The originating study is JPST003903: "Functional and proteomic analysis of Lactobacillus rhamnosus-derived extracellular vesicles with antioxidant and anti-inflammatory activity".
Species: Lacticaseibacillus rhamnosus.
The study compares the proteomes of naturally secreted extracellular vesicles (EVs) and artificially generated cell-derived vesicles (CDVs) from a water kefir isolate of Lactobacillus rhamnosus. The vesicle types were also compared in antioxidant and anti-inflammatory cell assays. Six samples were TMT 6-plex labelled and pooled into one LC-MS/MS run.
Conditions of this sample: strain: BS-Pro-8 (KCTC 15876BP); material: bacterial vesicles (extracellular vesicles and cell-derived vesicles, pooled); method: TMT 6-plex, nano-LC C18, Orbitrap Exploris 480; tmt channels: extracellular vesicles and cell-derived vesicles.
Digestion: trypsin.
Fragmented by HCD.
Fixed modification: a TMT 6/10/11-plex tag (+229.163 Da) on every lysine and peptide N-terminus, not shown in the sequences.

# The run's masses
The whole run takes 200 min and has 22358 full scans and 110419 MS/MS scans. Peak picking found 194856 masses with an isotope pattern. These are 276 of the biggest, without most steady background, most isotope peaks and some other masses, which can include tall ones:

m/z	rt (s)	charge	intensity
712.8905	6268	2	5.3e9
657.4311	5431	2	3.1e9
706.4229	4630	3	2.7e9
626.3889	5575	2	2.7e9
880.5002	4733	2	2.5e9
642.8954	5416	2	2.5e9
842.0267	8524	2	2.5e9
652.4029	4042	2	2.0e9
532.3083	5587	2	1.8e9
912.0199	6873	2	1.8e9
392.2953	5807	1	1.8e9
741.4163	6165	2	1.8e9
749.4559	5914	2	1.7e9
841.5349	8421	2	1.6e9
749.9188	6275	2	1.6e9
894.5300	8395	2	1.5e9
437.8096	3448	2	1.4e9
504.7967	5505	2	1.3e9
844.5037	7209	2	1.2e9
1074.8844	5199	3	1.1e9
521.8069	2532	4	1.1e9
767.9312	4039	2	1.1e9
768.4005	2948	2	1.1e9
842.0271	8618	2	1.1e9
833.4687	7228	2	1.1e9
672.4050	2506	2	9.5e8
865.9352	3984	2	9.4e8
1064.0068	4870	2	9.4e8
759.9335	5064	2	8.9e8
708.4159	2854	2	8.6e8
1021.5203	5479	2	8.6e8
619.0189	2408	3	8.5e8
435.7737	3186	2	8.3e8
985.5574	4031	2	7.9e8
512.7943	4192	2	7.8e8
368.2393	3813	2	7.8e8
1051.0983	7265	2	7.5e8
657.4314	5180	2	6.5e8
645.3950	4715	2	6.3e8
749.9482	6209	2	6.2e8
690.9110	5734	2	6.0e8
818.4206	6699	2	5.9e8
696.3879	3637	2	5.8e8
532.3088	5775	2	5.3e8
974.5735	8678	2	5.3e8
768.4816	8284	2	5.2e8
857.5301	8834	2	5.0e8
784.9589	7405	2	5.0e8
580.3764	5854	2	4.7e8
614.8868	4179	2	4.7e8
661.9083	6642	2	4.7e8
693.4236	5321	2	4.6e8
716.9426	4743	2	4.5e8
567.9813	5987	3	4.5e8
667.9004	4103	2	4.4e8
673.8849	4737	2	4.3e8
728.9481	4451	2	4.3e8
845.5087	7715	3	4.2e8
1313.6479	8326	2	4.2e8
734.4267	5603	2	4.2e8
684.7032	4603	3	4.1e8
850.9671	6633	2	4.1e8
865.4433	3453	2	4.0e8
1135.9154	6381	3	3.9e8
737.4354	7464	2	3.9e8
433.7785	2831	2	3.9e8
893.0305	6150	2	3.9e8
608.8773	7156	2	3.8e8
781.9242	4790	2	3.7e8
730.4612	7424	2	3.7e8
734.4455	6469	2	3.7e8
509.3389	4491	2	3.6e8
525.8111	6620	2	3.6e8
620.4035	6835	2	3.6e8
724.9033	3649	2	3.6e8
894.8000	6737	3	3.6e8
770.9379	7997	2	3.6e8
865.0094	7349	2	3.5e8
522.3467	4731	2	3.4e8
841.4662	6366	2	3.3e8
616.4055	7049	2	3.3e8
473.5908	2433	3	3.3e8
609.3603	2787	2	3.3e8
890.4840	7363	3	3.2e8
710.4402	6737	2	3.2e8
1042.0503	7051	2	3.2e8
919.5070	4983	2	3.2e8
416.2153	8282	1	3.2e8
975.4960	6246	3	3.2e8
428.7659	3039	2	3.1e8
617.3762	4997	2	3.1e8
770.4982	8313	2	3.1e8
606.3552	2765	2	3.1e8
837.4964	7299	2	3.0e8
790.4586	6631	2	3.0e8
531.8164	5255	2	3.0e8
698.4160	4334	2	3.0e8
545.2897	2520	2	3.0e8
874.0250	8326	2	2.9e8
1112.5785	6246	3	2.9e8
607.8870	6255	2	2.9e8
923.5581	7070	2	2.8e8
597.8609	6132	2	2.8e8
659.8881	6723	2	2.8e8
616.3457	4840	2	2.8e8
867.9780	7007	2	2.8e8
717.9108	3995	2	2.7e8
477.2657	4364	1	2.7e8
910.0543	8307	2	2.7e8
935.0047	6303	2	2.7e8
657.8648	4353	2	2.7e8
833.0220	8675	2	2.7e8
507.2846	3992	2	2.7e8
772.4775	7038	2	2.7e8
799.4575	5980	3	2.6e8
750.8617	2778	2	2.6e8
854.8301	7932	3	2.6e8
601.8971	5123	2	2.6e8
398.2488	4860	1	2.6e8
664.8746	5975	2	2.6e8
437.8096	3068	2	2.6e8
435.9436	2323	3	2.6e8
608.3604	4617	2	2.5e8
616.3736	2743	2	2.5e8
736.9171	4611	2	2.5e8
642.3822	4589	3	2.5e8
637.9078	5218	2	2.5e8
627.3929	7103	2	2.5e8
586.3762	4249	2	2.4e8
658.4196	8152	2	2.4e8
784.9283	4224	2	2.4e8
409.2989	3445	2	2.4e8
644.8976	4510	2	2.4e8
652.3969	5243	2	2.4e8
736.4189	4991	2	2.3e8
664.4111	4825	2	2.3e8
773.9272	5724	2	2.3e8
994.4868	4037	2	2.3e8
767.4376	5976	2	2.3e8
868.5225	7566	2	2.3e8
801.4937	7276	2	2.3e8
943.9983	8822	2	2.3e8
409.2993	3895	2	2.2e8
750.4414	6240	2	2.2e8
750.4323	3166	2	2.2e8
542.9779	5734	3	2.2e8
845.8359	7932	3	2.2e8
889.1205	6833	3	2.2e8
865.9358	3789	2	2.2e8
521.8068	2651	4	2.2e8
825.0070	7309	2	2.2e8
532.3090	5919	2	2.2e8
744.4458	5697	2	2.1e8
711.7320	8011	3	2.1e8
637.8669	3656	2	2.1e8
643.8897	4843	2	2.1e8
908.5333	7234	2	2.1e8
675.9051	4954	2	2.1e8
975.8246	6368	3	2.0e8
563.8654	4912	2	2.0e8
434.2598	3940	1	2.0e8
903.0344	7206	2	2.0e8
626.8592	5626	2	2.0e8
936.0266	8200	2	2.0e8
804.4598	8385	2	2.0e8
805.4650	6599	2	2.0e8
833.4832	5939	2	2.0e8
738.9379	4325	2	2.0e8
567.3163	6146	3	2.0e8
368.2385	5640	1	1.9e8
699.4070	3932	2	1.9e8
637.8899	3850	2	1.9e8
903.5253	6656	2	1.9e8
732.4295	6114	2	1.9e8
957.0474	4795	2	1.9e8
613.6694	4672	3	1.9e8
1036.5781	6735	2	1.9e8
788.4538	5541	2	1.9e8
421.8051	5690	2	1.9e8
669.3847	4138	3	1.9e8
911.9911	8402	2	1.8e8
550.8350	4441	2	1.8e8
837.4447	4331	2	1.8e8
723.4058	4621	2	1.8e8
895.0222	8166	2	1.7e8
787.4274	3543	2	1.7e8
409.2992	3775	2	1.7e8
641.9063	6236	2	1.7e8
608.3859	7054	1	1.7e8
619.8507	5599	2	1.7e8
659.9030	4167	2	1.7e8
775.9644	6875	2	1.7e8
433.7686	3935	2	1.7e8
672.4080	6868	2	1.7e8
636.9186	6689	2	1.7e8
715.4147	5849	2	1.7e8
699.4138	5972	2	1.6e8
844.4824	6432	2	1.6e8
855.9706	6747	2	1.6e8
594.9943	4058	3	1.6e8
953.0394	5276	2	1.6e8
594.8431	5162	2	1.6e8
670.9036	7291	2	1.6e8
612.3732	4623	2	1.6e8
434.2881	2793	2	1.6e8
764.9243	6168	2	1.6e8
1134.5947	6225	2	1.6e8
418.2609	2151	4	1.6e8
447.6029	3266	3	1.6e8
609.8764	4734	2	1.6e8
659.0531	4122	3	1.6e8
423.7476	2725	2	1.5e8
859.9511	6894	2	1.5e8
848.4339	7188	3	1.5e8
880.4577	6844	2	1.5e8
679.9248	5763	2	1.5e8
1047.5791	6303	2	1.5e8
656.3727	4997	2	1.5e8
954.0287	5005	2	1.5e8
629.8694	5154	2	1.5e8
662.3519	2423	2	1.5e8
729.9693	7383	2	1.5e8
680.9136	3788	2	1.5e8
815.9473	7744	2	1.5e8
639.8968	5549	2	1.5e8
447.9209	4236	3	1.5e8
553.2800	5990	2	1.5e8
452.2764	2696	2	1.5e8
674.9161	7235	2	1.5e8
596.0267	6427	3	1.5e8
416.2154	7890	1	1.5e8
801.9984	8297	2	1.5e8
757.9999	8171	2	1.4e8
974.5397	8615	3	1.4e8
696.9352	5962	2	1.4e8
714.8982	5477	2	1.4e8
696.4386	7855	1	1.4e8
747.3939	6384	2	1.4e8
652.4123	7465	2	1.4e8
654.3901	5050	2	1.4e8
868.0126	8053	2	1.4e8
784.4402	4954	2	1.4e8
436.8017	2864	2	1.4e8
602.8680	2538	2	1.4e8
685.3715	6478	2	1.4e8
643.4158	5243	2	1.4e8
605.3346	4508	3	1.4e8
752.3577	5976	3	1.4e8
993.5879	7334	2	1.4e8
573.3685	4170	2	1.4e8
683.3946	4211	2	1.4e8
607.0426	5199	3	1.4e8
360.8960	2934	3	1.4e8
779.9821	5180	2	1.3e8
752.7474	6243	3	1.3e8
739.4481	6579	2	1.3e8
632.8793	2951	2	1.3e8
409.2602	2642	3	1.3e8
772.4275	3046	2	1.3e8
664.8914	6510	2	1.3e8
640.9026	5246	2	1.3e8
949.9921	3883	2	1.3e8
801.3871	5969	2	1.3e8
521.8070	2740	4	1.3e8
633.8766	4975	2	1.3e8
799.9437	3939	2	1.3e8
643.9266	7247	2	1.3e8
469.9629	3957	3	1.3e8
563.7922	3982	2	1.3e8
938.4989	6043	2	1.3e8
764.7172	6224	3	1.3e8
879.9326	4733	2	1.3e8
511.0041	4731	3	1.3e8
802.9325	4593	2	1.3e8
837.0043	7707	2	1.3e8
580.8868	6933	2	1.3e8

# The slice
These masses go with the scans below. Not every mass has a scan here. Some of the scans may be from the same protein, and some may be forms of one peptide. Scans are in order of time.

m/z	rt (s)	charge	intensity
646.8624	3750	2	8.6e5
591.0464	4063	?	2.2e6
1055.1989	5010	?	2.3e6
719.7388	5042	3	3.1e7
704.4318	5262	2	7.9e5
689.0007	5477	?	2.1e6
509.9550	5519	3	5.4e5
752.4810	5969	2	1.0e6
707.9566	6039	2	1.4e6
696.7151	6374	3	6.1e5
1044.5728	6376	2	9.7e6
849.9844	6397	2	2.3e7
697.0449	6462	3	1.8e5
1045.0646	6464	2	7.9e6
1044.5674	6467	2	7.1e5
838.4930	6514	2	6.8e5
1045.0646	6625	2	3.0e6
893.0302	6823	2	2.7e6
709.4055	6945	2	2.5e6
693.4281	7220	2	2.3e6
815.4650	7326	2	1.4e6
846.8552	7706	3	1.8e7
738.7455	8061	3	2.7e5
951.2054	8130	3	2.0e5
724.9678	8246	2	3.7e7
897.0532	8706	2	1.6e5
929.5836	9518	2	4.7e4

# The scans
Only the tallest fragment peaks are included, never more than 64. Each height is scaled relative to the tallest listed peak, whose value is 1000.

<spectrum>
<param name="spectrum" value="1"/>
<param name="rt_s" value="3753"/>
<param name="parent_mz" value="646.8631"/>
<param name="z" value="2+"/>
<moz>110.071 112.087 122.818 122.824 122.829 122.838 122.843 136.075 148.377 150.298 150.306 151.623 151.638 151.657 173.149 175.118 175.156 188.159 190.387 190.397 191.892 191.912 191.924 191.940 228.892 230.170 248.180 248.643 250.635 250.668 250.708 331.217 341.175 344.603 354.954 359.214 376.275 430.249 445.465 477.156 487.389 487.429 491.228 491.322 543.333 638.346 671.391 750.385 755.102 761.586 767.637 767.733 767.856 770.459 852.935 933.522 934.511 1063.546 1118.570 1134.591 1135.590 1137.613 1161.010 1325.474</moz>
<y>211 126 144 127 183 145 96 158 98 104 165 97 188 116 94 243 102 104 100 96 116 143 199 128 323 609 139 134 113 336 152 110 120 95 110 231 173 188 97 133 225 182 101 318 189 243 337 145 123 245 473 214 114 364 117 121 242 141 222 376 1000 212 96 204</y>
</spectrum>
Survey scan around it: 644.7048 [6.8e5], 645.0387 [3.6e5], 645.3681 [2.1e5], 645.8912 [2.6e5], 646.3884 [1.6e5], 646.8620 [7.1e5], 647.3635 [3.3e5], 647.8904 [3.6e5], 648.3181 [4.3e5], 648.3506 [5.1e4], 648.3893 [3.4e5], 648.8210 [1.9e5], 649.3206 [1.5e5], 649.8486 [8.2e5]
Candidate: EAIQVYANR - 99%
From: Type I restriction enzyme endonuclease subunit (E6L36_04270, A0AB74IB63)
Peak labels: {"R-NH3 immonium": 112.087, "Y immonium": 136.075, "y1": 175.118, "whole tag": 230.170, "a1": 331.217, "b1": 359.214, "b2": 430.249, "b3": 543.333, "precursor-NH3 2+": 638.346, "b4": 671.391, "y6": 750.385, "b5": 770.459, "b6": 933.522, "y8": 934.511}

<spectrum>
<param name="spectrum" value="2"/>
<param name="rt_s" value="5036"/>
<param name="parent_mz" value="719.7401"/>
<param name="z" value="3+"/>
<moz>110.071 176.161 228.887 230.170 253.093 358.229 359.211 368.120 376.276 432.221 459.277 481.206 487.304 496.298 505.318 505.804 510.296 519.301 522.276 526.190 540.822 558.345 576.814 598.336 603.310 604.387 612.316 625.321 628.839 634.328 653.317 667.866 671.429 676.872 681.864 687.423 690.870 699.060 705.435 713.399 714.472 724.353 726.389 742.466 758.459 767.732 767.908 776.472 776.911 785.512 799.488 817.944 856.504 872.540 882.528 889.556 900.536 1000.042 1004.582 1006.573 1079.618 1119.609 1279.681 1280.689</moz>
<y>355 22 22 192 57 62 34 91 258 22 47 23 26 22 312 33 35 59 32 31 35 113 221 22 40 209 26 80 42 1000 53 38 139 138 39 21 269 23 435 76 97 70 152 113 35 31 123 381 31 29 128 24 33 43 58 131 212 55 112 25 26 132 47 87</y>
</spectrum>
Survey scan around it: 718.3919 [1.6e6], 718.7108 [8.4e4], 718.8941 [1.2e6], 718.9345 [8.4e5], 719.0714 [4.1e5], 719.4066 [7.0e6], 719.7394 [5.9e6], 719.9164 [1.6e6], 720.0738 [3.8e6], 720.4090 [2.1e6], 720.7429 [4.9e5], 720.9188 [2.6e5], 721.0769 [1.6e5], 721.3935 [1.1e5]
Candidate: QTVLAGTHDDLATVEK via the M+1 peak - 99%
From: Malonyl CoA-acyl carrier protein transacylase (E6L36_04185, A0AB74IAI3)
Peak labels: {"H immonium": 110.071, "whole tag": 230.170, "int. HD": 253.093, "b1": 358.229, "int. HDD": 368.120, "y1": 376.276, "b2": 459.277, "int. HDDL": 481.206, "y2-H2O": 487.304, "y2": 505.318, "b8-H2O 2+": 510.296, "b8 2+": 519.301, "b3": 558.345, "b9 2+": 576.814, "y3": 604.387, "b10-H2O 2+": 625.321, "y9 2+": 628.839, "b10 2+": 634.328, "b4": 671.429, "b11-H2O 2+": 681.864, "y4-H2O": 687.423, "b11 2+": 690.870, "y4": 705.435, "precursor-H2O 3+": 713.399, "a5": 714.472, "b12 2+": 726.389, "b5": 742.466, "y5-H2O": 758.459, "b13-H2O 2+": 767.908, "y5": 776.472, "b13 2+": 776.911, "b6": 799.488, "a7": 872.540, "b7-H2O": 882.528, "y6": 889.556, "b7": 900.536, "y7": 1004.582, "y8": 1119.609}

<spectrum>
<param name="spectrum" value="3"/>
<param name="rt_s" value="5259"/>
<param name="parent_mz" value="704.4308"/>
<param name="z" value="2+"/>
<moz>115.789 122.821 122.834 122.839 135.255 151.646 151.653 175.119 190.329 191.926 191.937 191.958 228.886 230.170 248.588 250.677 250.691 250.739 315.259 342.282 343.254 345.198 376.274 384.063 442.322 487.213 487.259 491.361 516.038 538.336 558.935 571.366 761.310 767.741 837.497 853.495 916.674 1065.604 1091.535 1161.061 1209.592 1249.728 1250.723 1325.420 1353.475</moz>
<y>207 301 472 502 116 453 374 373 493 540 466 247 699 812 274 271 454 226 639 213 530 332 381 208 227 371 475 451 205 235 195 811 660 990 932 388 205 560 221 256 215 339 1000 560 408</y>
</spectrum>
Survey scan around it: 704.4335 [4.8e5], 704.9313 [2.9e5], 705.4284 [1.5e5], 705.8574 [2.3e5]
Candidate: IVEPGQPVLAR - 75%
From: Dephospho-CoA kinase (coaE, A0A508Z5E5), if the peptide is right
Peak labels: {"y1": 175.119, "whole tag": 230.170, "a1": 315.259, "b1": 343.254, "b2": 442.322, "y5-NH3": 538.336, "b3": 571.366, "y8": 837.497, "b6": 853.495, "y10": 1065.604}

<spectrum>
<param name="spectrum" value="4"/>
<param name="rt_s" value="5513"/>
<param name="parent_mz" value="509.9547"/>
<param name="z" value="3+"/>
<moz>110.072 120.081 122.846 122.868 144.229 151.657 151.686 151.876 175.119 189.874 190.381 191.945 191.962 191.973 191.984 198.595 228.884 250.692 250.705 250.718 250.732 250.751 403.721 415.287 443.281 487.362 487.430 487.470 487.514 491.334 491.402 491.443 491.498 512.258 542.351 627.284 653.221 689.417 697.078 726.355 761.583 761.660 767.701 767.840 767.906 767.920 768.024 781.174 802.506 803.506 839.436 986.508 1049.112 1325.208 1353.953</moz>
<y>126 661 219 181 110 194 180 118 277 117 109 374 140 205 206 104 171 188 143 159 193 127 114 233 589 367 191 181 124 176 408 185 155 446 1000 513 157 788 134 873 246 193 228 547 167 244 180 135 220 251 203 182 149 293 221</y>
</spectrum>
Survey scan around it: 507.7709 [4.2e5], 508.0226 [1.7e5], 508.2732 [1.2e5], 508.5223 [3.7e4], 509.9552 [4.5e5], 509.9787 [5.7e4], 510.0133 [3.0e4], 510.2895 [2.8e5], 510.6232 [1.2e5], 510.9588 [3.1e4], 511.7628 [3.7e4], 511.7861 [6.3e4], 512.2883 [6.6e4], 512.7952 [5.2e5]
Candidate: NVVFIVDEAHR - 99%
From: Type I restriction enzyme endonuclease subunit (E6L36_04270, A0AB74IB63)
Peak labels: {"H immonium": 110.072, "F immonium": 120.081, "y1": 175.119, "a2": 415.287, "b2": 443.281, "y4": 512.258, "b3": 542.351, "y5": 627.284, "b4": 689.417, "y6": 726.355, "b5": 802.506, "y7": 839.436, "y8": 986.508}

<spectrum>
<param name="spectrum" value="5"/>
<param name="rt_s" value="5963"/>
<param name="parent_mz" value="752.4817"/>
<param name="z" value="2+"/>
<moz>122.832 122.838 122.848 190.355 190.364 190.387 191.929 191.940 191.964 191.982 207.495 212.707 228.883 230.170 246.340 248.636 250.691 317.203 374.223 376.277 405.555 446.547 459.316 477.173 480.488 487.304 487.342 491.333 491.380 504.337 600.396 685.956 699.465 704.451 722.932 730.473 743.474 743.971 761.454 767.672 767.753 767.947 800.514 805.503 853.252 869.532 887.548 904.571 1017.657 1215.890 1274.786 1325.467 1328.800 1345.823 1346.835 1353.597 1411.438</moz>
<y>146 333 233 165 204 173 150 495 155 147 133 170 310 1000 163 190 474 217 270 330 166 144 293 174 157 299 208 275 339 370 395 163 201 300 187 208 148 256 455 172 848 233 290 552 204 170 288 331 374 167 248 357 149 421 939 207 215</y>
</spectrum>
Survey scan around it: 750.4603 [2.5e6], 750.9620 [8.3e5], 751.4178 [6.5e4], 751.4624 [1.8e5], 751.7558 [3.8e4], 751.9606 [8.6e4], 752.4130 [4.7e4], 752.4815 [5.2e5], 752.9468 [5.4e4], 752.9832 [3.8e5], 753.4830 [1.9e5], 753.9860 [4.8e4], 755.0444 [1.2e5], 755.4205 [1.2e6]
Candidate: SGIIVTSIQK - 99%
From: Type I restriction enzyme endonuclease subunit (E6L36_04270, A0AB74IB63)
Peak labels: {"whole tag": 230.170, "b1": 317.203, "b2": 374.223, "y1": 376.277, "a3": 459.316, "y2": 504.337, "b4": 600.396, "b5": 699.465, "y4": 704.451, "precursor-H2O 2+": 743.474, "precursor-NH3 2+": 743.971, "b6": 800.514, "y5": 805.503, "b7-H2O": 869.532, "b7": 887.548, "y6": 904.571, "y7": 1017.657}

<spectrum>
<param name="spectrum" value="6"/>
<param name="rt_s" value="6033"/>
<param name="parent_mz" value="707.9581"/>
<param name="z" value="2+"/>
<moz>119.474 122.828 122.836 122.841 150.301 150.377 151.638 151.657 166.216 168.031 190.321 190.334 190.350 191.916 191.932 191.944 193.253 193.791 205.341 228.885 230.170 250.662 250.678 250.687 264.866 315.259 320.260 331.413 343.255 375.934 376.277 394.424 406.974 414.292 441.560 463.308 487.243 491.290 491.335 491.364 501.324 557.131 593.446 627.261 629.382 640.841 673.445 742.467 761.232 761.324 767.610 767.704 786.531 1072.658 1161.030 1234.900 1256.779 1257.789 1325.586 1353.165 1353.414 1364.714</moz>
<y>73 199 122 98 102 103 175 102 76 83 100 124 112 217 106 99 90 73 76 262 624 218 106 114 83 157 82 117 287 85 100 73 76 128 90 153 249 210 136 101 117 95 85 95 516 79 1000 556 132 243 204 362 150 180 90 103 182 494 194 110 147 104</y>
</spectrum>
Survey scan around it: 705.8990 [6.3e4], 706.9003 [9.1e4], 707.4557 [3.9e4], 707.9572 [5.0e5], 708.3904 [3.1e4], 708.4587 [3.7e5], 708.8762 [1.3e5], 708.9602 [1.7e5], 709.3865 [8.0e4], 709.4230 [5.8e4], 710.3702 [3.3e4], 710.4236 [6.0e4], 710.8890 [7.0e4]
Candidate: IASQIPLSK - 99%
From: Dephospho-CoA kinase (coaE, A0A508Z5E5)
Peak labels: {"whole tag": 230.170, "a1": 315.259, "b1": 343.255, "y1": 376.277, "b2": 414.292, "y2": 463.308, "b3": 501.324, "b4": 629.382, "y4": 673.445, "b5": 742.467, "y5": 786.531, "y8": 1072.658}

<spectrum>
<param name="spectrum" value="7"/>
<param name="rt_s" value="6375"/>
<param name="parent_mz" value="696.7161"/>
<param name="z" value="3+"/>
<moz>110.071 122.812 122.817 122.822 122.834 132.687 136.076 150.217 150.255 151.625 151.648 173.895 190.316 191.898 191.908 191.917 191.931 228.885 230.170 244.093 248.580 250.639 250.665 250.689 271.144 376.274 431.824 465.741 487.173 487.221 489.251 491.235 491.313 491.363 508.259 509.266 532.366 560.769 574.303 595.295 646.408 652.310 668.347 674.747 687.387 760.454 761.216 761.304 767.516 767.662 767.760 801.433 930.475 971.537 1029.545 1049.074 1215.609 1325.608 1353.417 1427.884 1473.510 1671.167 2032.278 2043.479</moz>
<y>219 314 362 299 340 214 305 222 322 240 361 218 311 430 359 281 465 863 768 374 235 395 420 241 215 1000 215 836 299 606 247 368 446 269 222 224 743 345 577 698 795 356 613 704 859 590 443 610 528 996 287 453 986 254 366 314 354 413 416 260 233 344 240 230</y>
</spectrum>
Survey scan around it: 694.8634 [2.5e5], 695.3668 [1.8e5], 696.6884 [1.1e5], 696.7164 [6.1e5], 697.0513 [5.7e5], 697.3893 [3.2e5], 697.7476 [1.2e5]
Candidate: DAASLNEVADLNNGVK - 99%
From: Malonyl CoA-acyl carrier protein transacylase (E6L36_04185, A0AB74IAI3)
Peak labels: {"whole tag": 230.170, "y1": 376.274, "y3": 532.366, "b4": 574.303, "y4": 646.408, "b5": 687.387, "y5": 760.454, "b6": 801.433, "b7": 930.475, "y7-NH3": 971.537, "b8": 1029.545, "b10": 1215.609}

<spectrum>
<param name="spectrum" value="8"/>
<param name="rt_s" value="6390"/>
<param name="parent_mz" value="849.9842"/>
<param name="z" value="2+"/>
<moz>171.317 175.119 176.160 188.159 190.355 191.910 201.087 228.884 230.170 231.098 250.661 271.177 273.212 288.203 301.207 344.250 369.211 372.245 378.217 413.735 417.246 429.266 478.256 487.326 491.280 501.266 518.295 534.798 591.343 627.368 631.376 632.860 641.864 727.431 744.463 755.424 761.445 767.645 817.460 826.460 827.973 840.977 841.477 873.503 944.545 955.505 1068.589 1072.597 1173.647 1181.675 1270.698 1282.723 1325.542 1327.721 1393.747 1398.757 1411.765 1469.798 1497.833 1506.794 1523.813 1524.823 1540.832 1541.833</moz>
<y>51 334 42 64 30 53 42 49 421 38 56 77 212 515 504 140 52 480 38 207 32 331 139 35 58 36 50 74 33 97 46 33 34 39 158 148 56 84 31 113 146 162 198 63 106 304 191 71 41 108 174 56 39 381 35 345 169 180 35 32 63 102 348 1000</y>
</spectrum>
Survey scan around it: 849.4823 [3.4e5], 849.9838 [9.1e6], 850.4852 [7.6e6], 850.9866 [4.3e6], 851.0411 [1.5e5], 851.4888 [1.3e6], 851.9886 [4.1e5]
Candidate: AAGPTQAELLTEIR - 99%
From: Large-conductance mechanosensitive channel (mscL, A0A0D6U573)
Peak labels: {"y1": 175.119, "int. AE": 201.087, "whole tag": 230.170, "int. TE": 231.098, "y2-NH3": 271.177, "a1": 273.212, "y2": 288.203, "b1": 301.207, "a2": 344.250, "b2": 372.245, "y3": 417.246, "b3": 429.266, "y4-NH3": 501.266, "y4": 518.295, "b5": 627.368, "y5": 631.376, "y6-NH3": 727.431, "y6": 744.463, "b6": 755.424, "b7": 826.460, "precursor-H2O 2+": 840.977, "precursor-NH3 2+": 841.477, "y7": 873.503, "y8": 944.545, "b8": 955.505, "b9": 1068.589, "y9": 1072.597, "y10": 1173.647, "b10": 1181.675, "y11": 1270.698, "b11": 1282.723, "y12": 1327.721, "b12-H2O": 1393.747, "y13": 1398.757, "b12": 1411.765}

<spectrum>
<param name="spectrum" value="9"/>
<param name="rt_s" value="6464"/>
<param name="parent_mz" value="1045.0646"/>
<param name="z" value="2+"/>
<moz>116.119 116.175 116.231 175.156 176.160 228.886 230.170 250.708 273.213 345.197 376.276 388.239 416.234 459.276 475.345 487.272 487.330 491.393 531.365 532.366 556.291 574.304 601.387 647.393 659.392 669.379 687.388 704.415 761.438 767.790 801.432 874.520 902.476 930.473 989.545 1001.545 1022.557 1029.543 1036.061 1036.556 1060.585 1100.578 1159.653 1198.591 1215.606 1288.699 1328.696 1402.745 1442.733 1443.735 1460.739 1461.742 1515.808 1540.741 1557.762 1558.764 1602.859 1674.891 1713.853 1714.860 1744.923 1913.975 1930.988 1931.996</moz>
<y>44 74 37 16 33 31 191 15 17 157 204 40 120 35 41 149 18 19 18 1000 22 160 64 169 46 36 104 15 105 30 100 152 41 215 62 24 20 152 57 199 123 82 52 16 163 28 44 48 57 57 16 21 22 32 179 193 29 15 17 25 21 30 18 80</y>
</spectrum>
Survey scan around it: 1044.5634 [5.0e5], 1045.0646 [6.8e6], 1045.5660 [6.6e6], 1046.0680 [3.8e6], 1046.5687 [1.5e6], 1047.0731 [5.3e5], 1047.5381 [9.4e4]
Against scan 7, the neutral mass is about 0.99 Da heavier. Shared peaks include that scan's b4, b5, b6, b7, b8, b10, y1 and y3. Shifted by that mass: scan 7's y4 to 647.393, y5 to 761.438.
Candidate: DAASLNEVADLNN(deam)GVK - 99%
From: Malonyl CoA-acyl carrier protein transacylase (E6L36_04185, A0AB74IAI3)
Peak labels: {"whole tag": 230.170, "b1": 345.197, "y1": 376.276, "a2": 388.239, "b2": 416.234, "a3": 459.276, "y2": 475.345, "b3": 487.272, "y3": 532.366, "b4-H2O": 556.291, "b4": 574.304, "y4": 647.393, "a5": 659.392, "b5-H2O": 669.379, "b5": 687.388, "y5": 761.438, "b6": 801.432, "y6": 874.520, "a7": 902.476, "b7": 930.473, "y7": 989.545, "a8": 1001.545, "b8": 1029.543, "precursor-H2O 2+": 1036.061, "precursor-NH3 2+": 1036.556, "y8": 1060.585, "b9": 1100.578, "y9": 1159.653, "b10-NH3": 1198.591, "b10": 1215.606, "y10": 1288.699, "b11": 1328.696, "y11": 1402.745, "b12": 1442.733, "b12 isotope": 1443.735, "b13-NH3": 1540.741, "b13": 1557.762, "b13 isotope": 1558.764, "y13": 1602.859, "b15": 1713.853, "b15 isotope": 1714.860, "y15": 1744.923}

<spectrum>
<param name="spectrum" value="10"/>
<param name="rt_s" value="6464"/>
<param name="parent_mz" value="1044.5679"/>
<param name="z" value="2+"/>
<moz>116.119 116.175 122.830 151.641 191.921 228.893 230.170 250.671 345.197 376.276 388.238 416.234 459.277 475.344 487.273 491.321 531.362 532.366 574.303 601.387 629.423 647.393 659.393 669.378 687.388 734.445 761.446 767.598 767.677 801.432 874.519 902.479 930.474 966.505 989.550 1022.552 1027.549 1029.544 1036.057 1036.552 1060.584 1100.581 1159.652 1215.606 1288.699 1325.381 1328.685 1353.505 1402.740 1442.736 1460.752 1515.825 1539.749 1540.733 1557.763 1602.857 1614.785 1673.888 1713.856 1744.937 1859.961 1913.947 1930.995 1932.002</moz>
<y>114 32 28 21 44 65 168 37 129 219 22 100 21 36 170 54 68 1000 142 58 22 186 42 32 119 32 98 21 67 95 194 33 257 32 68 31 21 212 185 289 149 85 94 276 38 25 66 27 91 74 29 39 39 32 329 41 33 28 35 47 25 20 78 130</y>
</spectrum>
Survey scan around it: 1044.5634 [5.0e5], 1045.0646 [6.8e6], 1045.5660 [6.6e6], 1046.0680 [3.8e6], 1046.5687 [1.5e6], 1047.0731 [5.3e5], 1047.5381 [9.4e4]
The same neutral mass as scan 7, at another charge. The peaks in common include scan 7's b4, b5, b6, b7, b8, b10, y1 and y3.
Candidate: DAASLNEVADLNNGVK - 99%
From: Malonyl CoA-acyl carrier protein transacylase (E6L36_04185, A0AB74IAI3)
Peak labels: {"whole tag": 230.170, "b1": 345.197, "y1": 376.276, "a2": 388.238, "b2": 416.234, "a3": 459.277, "y2": 475.344, "b3": 487.273, "y3": 532.366, "b4": 574.303, "a5": 659.393, "b5-H2O": 669.378, "b5": 687.388, "b6": 801.432, "a7": 902.479, "b7": 930.474, "b8": 1029.544, "precursor-NH3 2+": 1036.057, "precursor-NH3 2+ isotope": 1036.552, "b9": 1100.581, "b10": 1215.606, "b11": 1328.685, "b12": 1442.736, "b13-NH3": 1539.749}

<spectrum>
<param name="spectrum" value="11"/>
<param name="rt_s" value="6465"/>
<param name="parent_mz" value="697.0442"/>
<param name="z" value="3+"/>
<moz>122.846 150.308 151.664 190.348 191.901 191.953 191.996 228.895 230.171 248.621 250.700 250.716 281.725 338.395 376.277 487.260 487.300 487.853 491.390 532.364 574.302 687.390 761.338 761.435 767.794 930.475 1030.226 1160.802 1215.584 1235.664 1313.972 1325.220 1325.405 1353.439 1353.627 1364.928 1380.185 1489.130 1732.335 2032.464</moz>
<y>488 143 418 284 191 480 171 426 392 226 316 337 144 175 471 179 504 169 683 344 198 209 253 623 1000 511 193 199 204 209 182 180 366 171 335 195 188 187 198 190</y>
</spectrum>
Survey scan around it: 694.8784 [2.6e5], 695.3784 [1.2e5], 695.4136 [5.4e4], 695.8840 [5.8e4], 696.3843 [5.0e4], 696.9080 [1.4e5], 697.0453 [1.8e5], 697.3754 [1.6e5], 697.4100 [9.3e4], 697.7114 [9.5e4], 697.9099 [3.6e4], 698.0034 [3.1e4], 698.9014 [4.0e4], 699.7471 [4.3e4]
Same neutral mass as scan 9, in a different charge state and at about the same time. The peaks in common include that scan's b4, b5, b7, b10, y1, y3 and y5.
Candidate: DAASLNEVADLNN(deam)GVK - 50%; alternatively DAASLNEVADLN(deam)NGVK - 5%
From: Malonyl CoA-acyl carrier protein transacylase (E6L36_04185, A0AB74IAI3), if the peptide is right
Peak labels (first sequence): {"whole tag": 230.171, "y1": 376.277, "y3": 532.364, "b4": 574.302, "b5": 687.390, "y5": 761.435, "b7": 930.475, "b10": 1215.584}

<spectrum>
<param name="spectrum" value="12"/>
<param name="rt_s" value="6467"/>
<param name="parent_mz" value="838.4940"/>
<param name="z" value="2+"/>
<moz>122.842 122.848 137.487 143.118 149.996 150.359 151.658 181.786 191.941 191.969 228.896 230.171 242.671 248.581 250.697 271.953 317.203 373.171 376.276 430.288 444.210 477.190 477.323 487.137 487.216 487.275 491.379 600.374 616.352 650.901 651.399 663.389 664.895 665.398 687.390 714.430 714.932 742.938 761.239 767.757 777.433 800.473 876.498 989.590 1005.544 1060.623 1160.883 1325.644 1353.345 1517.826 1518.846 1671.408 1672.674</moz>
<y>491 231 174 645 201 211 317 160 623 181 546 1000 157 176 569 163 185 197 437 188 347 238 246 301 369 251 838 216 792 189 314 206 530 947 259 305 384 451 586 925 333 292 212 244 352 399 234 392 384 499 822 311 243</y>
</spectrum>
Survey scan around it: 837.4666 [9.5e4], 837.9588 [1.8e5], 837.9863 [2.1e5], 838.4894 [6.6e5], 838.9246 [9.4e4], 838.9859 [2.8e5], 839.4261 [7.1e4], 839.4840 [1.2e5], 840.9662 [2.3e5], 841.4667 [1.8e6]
Candidate: SLADALVNGETK - 90%
From: Type I restriction enzyme endonuclease subunit (E6L36_04270, A0AB74IB63)
Peak labels: {"whole tag": 230.171, "b1": 317.203, "y1": 376.276, "b2": 430.288, "y2": 477.323, "b4": 616.352, "y4": 663.389, "b5": 687.390, "y5": 777.433, "b6": 800.473, "y6": 876.498, "y7": 989.590, "y8": 1060.623}

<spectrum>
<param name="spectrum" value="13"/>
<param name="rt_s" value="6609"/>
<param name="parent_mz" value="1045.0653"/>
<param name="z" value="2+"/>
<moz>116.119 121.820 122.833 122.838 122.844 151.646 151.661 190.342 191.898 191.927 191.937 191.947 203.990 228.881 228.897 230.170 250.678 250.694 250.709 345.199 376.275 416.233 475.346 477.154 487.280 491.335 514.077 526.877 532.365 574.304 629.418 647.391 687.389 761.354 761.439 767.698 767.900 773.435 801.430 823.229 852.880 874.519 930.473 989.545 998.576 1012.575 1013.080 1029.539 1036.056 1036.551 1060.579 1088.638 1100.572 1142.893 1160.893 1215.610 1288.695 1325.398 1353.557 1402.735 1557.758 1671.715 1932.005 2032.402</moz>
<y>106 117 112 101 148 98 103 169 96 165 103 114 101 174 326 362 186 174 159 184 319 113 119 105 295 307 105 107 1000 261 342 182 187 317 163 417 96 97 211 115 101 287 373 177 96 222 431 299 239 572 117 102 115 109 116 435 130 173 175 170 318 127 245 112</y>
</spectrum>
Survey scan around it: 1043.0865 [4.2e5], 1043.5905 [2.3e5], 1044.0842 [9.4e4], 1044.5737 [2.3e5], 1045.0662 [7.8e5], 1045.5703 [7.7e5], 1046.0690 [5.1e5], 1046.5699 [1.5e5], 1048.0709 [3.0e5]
Same precursor as scan 9, but 2 min later. Recurring here: that scan's y3, y4, y5, y6, y7, y8, y10 and y11.
Candidate: DAASLNEVADLNN(deam)GVK - 99%
From: Malonyl CoA-acyl carrier protein transacylase (E6L36_04185, A0AB74IAI3)
Peak labels: {"whole tag": 230.170, "b1": 345.199, "y1": 376.275, "b2": 416.233, "y2": 475.346, "y3": 532.365, "b4": 574.304, "y4": 647.391, "b5": 687.389, "y5": 761.439, "a6": 773.435, "b6": 801.430, "y6": 874.519, "b7": 930.473, "y7": 989.545, "b8": 1029.539, "precursor-H2O 2+": 1036.056, "precursor-NH3 2+": 1036.551, "y8": 1060.579, "b9": 1100.572, "b10": 1215.610, "y10": 1288.695, "y11": 1402.735, "b13": 1557.758}

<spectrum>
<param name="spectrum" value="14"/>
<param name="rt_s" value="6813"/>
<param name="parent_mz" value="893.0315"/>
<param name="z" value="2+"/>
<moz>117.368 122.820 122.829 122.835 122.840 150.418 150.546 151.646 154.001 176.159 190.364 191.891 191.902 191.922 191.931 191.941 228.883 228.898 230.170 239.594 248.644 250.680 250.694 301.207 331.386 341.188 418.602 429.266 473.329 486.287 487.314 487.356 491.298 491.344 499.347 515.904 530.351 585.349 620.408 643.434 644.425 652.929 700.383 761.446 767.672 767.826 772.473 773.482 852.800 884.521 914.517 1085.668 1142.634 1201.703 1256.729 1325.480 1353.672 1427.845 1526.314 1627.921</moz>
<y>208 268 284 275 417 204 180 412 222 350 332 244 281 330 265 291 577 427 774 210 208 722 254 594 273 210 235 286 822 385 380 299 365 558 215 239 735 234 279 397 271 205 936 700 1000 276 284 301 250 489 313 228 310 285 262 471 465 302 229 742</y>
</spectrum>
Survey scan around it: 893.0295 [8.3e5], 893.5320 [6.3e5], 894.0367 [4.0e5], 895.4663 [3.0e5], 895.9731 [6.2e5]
Candidate: AQGVDTIVELGPK - 99%
From: Malonyl CoA-acyl carrier protein transacylase (E6L36_04185, A0AB74IAI3)
Peak labels: {"whole tag": 230.170, "b1": 301.207, "b2": 429.266, "y2": 473.329, "b3": 486.287, "y3": 530.351, "b4": 585.349, "y4": 643.434, "b5": 700.383, "y5": 772.473, "precursor-NH3 2+": 884.521, "b7": 914.517, "y8": 1085.668, "b9": 1142.634}

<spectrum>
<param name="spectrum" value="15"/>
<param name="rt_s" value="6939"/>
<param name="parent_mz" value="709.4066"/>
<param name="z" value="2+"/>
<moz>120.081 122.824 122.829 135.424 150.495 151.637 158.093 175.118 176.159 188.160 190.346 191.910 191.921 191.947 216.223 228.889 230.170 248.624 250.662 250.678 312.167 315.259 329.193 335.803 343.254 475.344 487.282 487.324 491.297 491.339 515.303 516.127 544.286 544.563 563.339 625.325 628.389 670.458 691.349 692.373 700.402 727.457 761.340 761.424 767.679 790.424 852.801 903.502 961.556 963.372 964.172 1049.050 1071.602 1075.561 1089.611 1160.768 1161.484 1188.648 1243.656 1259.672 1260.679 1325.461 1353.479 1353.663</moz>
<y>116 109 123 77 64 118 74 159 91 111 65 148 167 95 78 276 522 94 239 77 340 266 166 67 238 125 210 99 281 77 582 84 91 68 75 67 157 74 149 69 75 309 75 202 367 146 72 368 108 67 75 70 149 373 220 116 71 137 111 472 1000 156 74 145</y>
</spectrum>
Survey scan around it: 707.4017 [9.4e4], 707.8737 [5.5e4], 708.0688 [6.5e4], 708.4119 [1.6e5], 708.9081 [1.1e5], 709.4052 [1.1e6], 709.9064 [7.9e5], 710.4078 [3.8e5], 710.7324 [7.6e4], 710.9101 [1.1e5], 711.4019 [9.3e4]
Candidate: LGDIVFSQPGR - 99%
From: Dephospho-CoA kinase (coaE, A0A508Z5E5)
Peak labels: {"F immonium": 120.081, "y1-NH3": 158.093, "y1": 175.118, "whole tag": 230.170, "y3-NH3": 312.167, "a1": 315.259, "y3": 329.193, "b1": 343.254, "b3": 515.303, "y5": 544.286, "b4": 628.389, "y6": 691.349, "precursor-H2O 2+": 700.402, "b5": 727.457, "y7": 790.424, "y8": 903.502, "b7": 961.556, "b8-H2O": 1071.602, "y10": 1075.561, "b8": 1089.611}

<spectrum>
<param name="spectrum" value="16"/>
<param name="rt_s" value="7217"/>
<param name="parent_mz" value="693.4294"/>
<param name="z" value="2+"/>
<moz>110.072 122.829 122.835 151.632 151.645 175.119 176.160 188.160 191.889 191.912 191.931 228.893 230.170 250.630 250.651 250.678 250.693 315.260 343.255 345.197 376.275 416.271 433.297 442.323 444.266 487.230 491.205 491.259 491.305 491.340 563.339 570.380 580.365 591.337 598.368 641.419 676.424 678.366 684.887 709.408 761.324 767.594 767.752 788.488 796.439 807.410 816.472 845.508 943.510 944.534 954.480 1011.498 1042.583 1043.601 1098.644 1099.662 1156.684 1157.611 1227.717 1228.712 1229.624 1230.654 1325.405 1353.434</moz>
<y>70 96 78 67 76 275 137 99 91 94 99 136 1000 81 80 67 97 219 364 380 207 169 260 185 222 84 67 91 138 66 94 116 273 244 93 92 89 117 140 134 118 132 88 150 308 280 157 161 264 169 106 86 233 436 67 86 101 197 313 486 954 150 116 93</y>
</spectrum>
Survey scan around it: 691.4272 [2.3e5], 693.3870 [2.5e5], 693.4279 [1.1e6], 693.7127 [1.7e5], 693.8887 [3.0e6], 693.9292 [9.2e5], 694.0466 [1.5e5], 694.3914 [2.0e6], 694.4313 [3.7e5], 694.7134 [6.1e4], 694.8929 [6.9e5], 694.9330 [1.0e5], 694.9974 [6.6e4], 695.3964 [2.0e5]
Candidate: IVQAFGPGVLR - 99%
From: Dephospho-CoA kinase (coaE, A0A508Z5E5)
Peak labels: {"y1": 175.119, "whole tag": 230.170, "a1": 315.260, "b1": 343.255, "b2": 442.323, "b3": 570.380, "y6": 598.368, "b4": 641.419, "b5": 788.488, "y8": 816.472, "b6": 845.508, "y9": 944.534, "y10": 1043.601, "b9": 1098.644}
Probable co-eluting peptide: DVFSEFGK (2+), giving y1 376.275, y2 433.297, b2 444.266, y3 580.365, b3 591.337, b4 678.366, y4 709.408, y5 796.439, b5 807.410, y6 943.510, b6 954.480, b7 1011.498, y7 1042.583

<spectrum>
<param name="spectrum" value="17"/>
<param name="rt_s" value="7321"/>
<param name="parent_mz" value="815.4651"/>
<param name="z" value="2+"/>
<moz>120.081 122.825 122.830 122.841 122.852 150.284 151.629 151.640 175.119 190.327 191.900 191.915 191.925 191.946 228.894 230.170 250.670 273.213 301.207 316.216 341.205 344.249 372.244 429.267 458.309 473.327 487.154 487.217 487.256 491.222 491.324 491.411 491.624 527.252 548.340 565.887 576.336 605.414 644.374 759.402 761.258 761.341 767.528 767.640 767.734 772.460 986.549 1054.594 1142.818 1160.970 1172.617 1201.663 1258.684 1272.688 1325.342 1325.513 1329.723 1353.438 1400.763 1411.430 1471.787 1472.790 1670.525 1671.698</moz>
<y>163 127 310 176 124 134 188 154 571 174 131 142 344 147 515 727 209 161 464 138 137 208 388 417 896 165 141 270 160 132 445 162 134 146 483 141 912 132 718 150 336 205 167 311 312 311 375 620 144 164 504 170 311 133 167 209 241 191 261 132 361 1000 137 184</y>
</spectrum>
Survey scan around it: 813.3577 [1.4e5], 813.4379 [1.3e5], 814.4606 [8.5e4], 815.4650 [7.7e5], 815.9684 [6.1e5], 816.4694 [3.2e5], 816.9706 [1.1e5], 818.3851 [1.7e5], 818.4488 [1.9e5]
Candidate: AAGFPVVDADVIAR - 99%
From: Dephospho-CoA kinase (coaE, A0A508Z5E5)
Peak labels: {"F immonium": 120.081, "y1": 175.119, "whole tag": 230.170, "a1": 273.213, "b1": 301.207, "a2": 344.249, "b2": 372.244, "b3": 429.267, "y4": 458.309, "a4": 548.340, "b4": 576.336, "y6": 644.374, "y7": 759.402, "b6": 772.460, "b8": 986.549, "y10": 1054.594, "b10": 1172.617, "y11": 1201.663, "y12": 1258.684, "y13": 1329.723}

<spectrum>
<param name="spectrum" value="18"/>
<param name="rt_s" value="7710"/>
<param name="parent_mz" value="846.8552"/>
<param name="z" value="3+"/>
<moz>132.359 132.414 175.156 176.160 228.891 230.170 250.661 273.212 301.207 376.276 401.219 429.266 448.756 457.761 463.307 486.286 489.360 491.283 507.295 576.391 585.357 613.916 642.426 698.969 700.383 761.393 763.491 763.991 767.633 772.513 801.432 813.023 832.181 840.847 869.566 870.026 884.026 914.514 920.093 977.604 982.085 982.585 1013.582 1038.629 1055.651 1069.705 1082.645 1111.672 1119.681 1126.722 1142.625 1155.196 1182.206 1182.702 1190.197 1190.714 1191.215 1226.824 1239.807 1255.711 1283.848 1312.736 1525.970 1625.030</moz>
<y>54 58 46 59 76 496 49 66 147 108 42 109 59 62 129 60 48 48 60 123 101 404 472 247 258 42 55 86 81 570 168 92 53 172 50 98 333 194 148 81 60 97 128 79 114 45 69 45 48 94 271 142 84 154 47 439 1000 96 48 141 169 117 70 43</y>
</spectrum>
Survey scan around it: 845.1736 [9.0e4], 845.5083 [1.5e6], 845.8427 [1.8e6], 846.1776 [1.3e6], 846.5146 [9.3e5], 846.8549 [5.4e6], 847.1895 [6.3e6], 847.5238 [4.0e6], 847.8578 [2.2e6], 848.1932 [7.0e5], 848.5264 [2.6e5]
Against scan 14, this peptide measures about 753.50 Da heavier. Shared peaks include scan 14's b1, b2, b3, b4, b5, b7 and b9. Shifted by that mass: that scan's y2 to 1226.824 (y7 here), y3 to 1283.848 (y8 here), y5 to 1525.970 (y10 here).
Candidate: AQGVDTIVELGPKPVLSK - 99%
From: Malonyl CoA-acyl carrier protein transacylase (E6L36_04185, A0AB74IAI3)
Peak labels: {"whole tag": 230.170, "a1": 273.212, "b1": 301.207, "y1": 376.276, "b2": 429.266, "y2": 463.307, "b3": 486.286, "y3": 576.391, "b4": 585.357, "y7 2+": 613.916, "y8 2+": 642.426, "y9 2+": 698.969, "b5": 700.383, "y10 2+": 763.491, "y10 2+ isotope": 763.991, "y5": 772.513, "b6": 801.432, "y11 2+": 813.023, "precursor-H2O 3+": 840.847, "y12 2+": 869.566, "b13 2+": 884.026, "b7": 914.514, "y13 2+": 920.093, "y14 2+": 977.604, "b15 2+": 982.085, "b15 2+ isotope": 982.585, "b8": 1013.582, "b16 2+": 1038.629, "y16 2+": 1055.651, "y17 2+": 1119.681, "b9": 1142.625, "y7": 1226.824, "b10": 1255.711, "y8": 1283.848, "b11": 1312.736, "y10": 1525.970, "y11": 1625.030}

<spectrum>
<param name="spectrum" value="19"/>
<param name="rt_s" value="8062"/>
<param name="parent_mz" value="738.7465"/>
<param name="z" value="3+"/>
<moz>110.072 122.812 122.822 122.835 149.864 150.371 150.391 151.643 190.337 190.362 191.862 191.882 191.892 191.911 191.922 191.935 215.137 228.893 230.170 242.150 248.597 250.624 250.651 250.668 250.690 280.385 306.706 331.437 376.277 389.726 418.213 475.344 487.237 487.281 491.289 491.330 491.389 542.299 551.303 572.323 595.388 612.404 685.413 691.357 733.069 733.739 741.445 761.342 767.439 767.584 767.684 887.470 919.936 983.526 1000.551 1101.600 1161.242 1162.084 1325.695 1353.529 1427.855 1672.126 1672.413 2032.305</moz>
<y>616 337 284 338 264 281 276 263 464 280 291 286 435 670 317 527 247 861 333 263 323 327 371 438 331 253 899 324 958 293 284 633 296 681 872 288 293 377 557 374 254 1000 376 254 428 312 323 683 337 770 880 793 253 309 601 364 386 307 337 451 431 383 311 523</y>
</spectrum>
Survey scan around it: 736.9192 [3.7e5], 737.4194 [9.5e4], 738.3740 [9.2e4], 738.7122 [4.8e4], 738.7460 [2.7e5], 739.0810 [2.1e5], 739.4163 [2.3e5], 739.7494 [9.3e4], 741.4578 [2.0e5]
Candidate: NIDISDLTLQMEHVK - 99%
From: Type I restriction enzyme endonuclease subunit (E6L36_04270, A0AB74IB63)
Peak labels: {"H immonium": 110.072, "whole tag": 230.170, "y3 2+": 306.706, "y1": 376.277, "y2": 475.344, "b3": 572.323, "y3": 612.404, "b4": 685.413, "precursor-NH3 3+": 733.069, "y4": 741.445, "b6": 887.470, "b7-NH3": 983.526, "b7": 1000.551, "b8": 1101.600}

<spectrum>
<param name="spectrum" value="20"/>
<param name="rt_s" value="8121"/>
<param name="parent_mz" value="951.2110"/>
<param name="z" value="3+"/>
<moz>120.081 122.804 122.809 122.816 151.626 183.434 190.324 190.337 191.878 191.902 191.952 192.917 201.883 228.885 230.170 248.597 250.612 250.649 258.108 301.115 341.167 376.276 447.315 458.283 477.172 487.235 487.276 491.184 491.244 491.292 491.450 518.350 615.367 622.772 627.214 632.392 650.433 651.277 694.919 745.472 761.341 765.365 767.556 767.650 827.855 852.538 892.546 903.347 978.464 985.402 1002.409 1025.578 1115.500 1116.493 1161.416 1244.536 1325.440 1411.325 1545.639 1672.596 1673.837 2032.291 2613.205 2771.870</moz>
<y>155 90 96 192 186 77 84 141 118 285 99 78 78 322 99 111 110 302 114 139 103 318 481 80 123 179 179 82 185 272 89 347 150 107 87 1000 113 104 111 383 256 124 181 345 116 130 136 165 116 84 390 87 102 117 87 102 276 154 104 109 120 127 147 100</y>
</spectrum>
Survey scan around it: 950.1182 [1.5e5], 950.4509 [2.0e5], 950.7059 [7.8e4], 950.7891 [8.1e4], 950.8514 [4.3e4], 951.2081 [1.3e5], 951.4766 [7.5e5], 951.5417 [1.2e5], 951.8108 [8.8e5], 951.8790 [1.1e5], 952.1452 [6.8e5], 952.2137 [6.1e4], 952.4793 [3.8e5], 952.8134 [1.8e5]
Candidate: none found

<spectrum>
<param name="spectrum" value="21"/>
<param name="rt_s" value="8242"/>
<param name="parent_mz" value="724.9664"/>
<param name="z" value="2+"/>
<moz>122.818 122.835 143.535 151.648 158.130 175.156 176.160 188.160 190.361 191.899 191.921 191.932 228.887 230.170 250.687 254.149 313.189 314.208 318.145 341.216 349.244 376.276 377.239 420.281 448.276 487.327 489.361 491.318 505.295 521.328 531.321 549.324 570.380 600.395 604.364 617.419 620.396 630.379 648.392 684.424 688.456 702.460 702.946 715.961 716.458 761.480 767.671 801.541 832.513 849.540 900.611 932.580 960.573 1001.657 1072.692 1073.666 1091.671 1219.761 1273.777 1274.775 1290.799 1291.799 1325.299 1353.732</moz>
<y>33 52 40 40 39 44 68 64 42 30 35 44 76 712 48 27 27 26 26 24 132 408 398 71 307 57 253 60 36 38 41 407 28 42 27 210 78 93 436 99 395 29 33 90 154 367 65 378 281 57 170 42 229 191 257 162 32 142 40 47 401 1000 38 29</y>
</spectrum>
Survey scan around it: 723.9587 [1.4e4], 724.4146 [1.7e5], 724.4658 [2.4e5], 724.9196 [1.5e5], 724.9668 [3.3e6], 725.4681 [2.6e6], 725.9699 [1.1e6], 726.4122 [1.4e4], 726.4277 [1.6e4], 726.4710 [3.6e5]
Candidate: FATVIAQLK - 99%
From: Malonyl CoA-acyl carrier protein transacylase (E6L36_04185, A0AB74IAI3)
Peak labels: {"whole tag": 230.170, "int. IAQ": 313.189, "int. TVI": 314.208, "a1": 349.244, "y1": 376.276, "b1": 377.239, "a2": 420.281, "b2": 448.276, "y2": 489.361, "a3": 521.328, "b3": 549.324, "y3-NH3": 600.395, "y3": 617.419, "a4": 620.396, "b4-H2O": 630.379, "b4": 648.392, "y4": 688.456, "precursor-H2O 2+": 715.961, "precursor-NH3 2+": 716.458, "b5": 761.480, "y5": 801.541, "b6": 832.513, "y6": 900.611, "a7": 932.580, "b7": 960.573, "y7": 1001.657, "y8": 1072.692, "b8": 1073.666}

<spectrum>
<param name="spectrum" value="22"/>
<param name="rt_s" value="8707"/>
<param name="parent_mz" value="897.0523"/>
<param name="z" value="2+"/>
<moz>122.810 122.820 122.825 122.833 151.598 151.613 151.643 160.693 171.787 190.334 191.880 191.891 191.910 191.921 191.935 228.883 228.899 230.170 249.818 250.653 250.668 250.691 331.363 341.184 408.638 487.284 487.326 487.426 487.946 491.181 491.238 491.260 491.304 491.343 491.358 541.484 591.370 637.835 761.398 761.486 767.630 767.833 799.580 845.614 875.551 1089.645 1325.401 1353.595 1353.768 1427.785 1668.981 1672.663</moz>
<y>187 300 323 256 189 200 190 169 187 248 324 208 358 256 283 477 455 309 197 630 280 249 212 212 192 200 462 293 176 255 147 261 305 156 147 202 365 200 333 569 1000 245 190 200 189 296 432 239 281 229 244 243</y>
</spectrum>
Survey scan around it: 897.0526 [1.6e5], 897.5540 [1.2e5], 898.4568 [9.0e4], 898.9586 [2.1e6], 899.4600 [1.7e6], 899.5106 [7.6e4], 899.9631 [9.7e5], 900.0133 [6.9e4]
Candidate: unidentified

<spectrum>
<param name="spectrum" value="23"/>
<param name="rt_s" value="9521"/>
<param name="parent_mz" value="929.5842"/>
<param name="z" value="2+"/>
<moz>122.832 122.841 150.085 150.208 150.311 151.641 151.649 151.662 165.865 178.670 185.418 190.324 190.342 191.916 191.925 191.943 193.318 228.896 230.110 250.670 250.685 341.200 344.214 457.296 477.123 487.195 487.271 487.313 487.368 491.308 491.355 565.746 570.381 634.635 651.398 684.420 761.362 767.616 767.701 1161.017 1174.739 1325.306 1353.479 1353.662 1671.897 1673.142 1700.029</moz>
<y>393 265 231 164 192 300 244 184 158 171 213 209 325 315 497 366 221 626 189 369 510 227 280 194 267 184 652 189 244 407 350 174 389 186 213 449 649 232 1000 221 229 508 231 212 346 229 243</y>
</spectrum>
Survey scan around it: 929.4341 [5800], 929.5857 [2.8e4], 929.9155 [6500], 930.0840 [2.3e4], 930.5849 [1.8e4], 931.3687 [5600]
Candidate: NLINPILSIFAGK - 70%
From: Large-conductance mechanosensitive channel (mscL, A0A0D6U573), if the peptide is right
Peak labels: {"b1": 344.214, "b2": 457.296, "y3-NH3": 487.313, "b3": 570.381, "y4": 651.398, "b4": 684.420, "y9": 1174.739}

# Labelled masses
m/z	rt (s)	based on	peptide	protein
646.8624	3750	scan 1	EAIQVYANR	Type I restriction enzyme endonuclease subunit (A0AB74IB63)
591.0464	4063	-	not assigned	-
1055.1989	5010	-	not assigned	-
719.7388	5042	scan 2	QTVLAGTHDDLATVEK via the M+1 peak	Malonyl CoA-acyl carrier protein transacylase (A0AB74IAI3)
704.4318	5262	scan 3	IVEPGQPVLAR (uncertain)	coaE, if the peptide is right
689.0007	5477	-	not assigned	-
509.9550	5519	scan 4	NVVFIVDEAHR	Type I restriction enzyme endonuclease subunit (A0AB74IB63)
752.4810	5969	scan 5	SGIIVTSIQK	Type I restriction enzyme endonuclease subunit (A0AB74IB63)
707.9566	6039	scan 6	IASQIPLSK	coaE
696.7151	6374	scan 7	DAASLNEVADLNNGVK	Malonyl CoA-acyl carrier protein transacylase (A0AB74IAI3)
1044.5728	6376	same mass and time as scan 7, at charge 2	DAASLNEVADLNNGVK	Malonyl CoA-acyl carrier protein transacylase (A0AB74IAI3)
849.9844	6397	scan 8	AAGPTQAELLTEIR	mscL
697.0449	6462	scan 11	DAASLNEVADLNN(deam)GVK (uncertain)	Malonyl CoA-acyl carrier protein transacylase (A0AB74IAI3), if the peptide is right
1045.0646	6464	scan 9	DAASLNEVADLNN(deam)GVK	Malonyl CoA-acyl carrier protein transacylase (A0AB74IAI3)
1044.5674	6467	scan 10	DAASLNEVADLNNGVK	Malonyl CoA-acyl carrier protein transacylase (A0AB74IAI3)
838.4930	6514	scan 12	SLADALVNGETK	Type I restriction enzyme endonuclease subunit (A0AB74IB63)
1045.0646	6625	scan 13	DAASLNEVADLNN(deam)GVK	Malonyl CoA-acyl carrier protein transacylase (A0AB74IAI3)
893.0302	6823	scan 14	AQGVDTIVELGPK	Malonyl CoA-acyl carrier protein transacylase (A0AB74IAI3)
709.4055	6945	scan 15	LGDIVFSQPGR	coaE
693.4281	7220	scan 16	IVQAFGPGVLR	coaE
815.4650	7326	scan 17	AAGFPVVDADVIAR	coaE
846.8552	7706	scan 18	AQGVDTIVELGPKPVLSK	Malonyl CoA-acyl carrier protein transacylase (A0AB74IAI3)
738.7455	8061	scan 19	NIDISDLTLQMEHVK	Type I restriction enzyme endonuclease subunit (A0AB74IB63)
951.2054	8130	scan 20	not assigned	-
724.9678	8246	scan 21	FATVIAQLK	Malonyl CoA-acyl carrier protein transacylase (A0AB74IAI3)
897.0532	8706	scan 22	not assigned	-
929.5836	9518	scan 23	NLINPILSIFAGK (uncertain)	mscL, if the peptide is right

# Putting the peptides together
- Scans 1, 4, 5, 12 and 19: 5 peptides of Type I restriction enzyme endonuclease subunit (E6L36_04270, A0AB74IB63). These scans cover residues 372-381, 395-405, 716-724, 839-853 and 906-917 of its 1029 residues.
- Scans 2, 7, 9, 10, 13, 14, 18 and 21: 5 peptides of Malonyl CoA-acyl carrier protein transacylase (E6L36_04185, A0AB74IAI3). These scans cover residues 159-174, 248-274 and 290-305 of its 307 residues. Scan 11 may belong here too.
- Scans 6, 15, 16 and 17: 4 peptides of Dephospho-CoA kinase (coaE, A0A508Z5E5). These scans cover residues 24-37, 50-60, 70-80 and 159-167 of its 200 residues. Scan 3 may belong here too.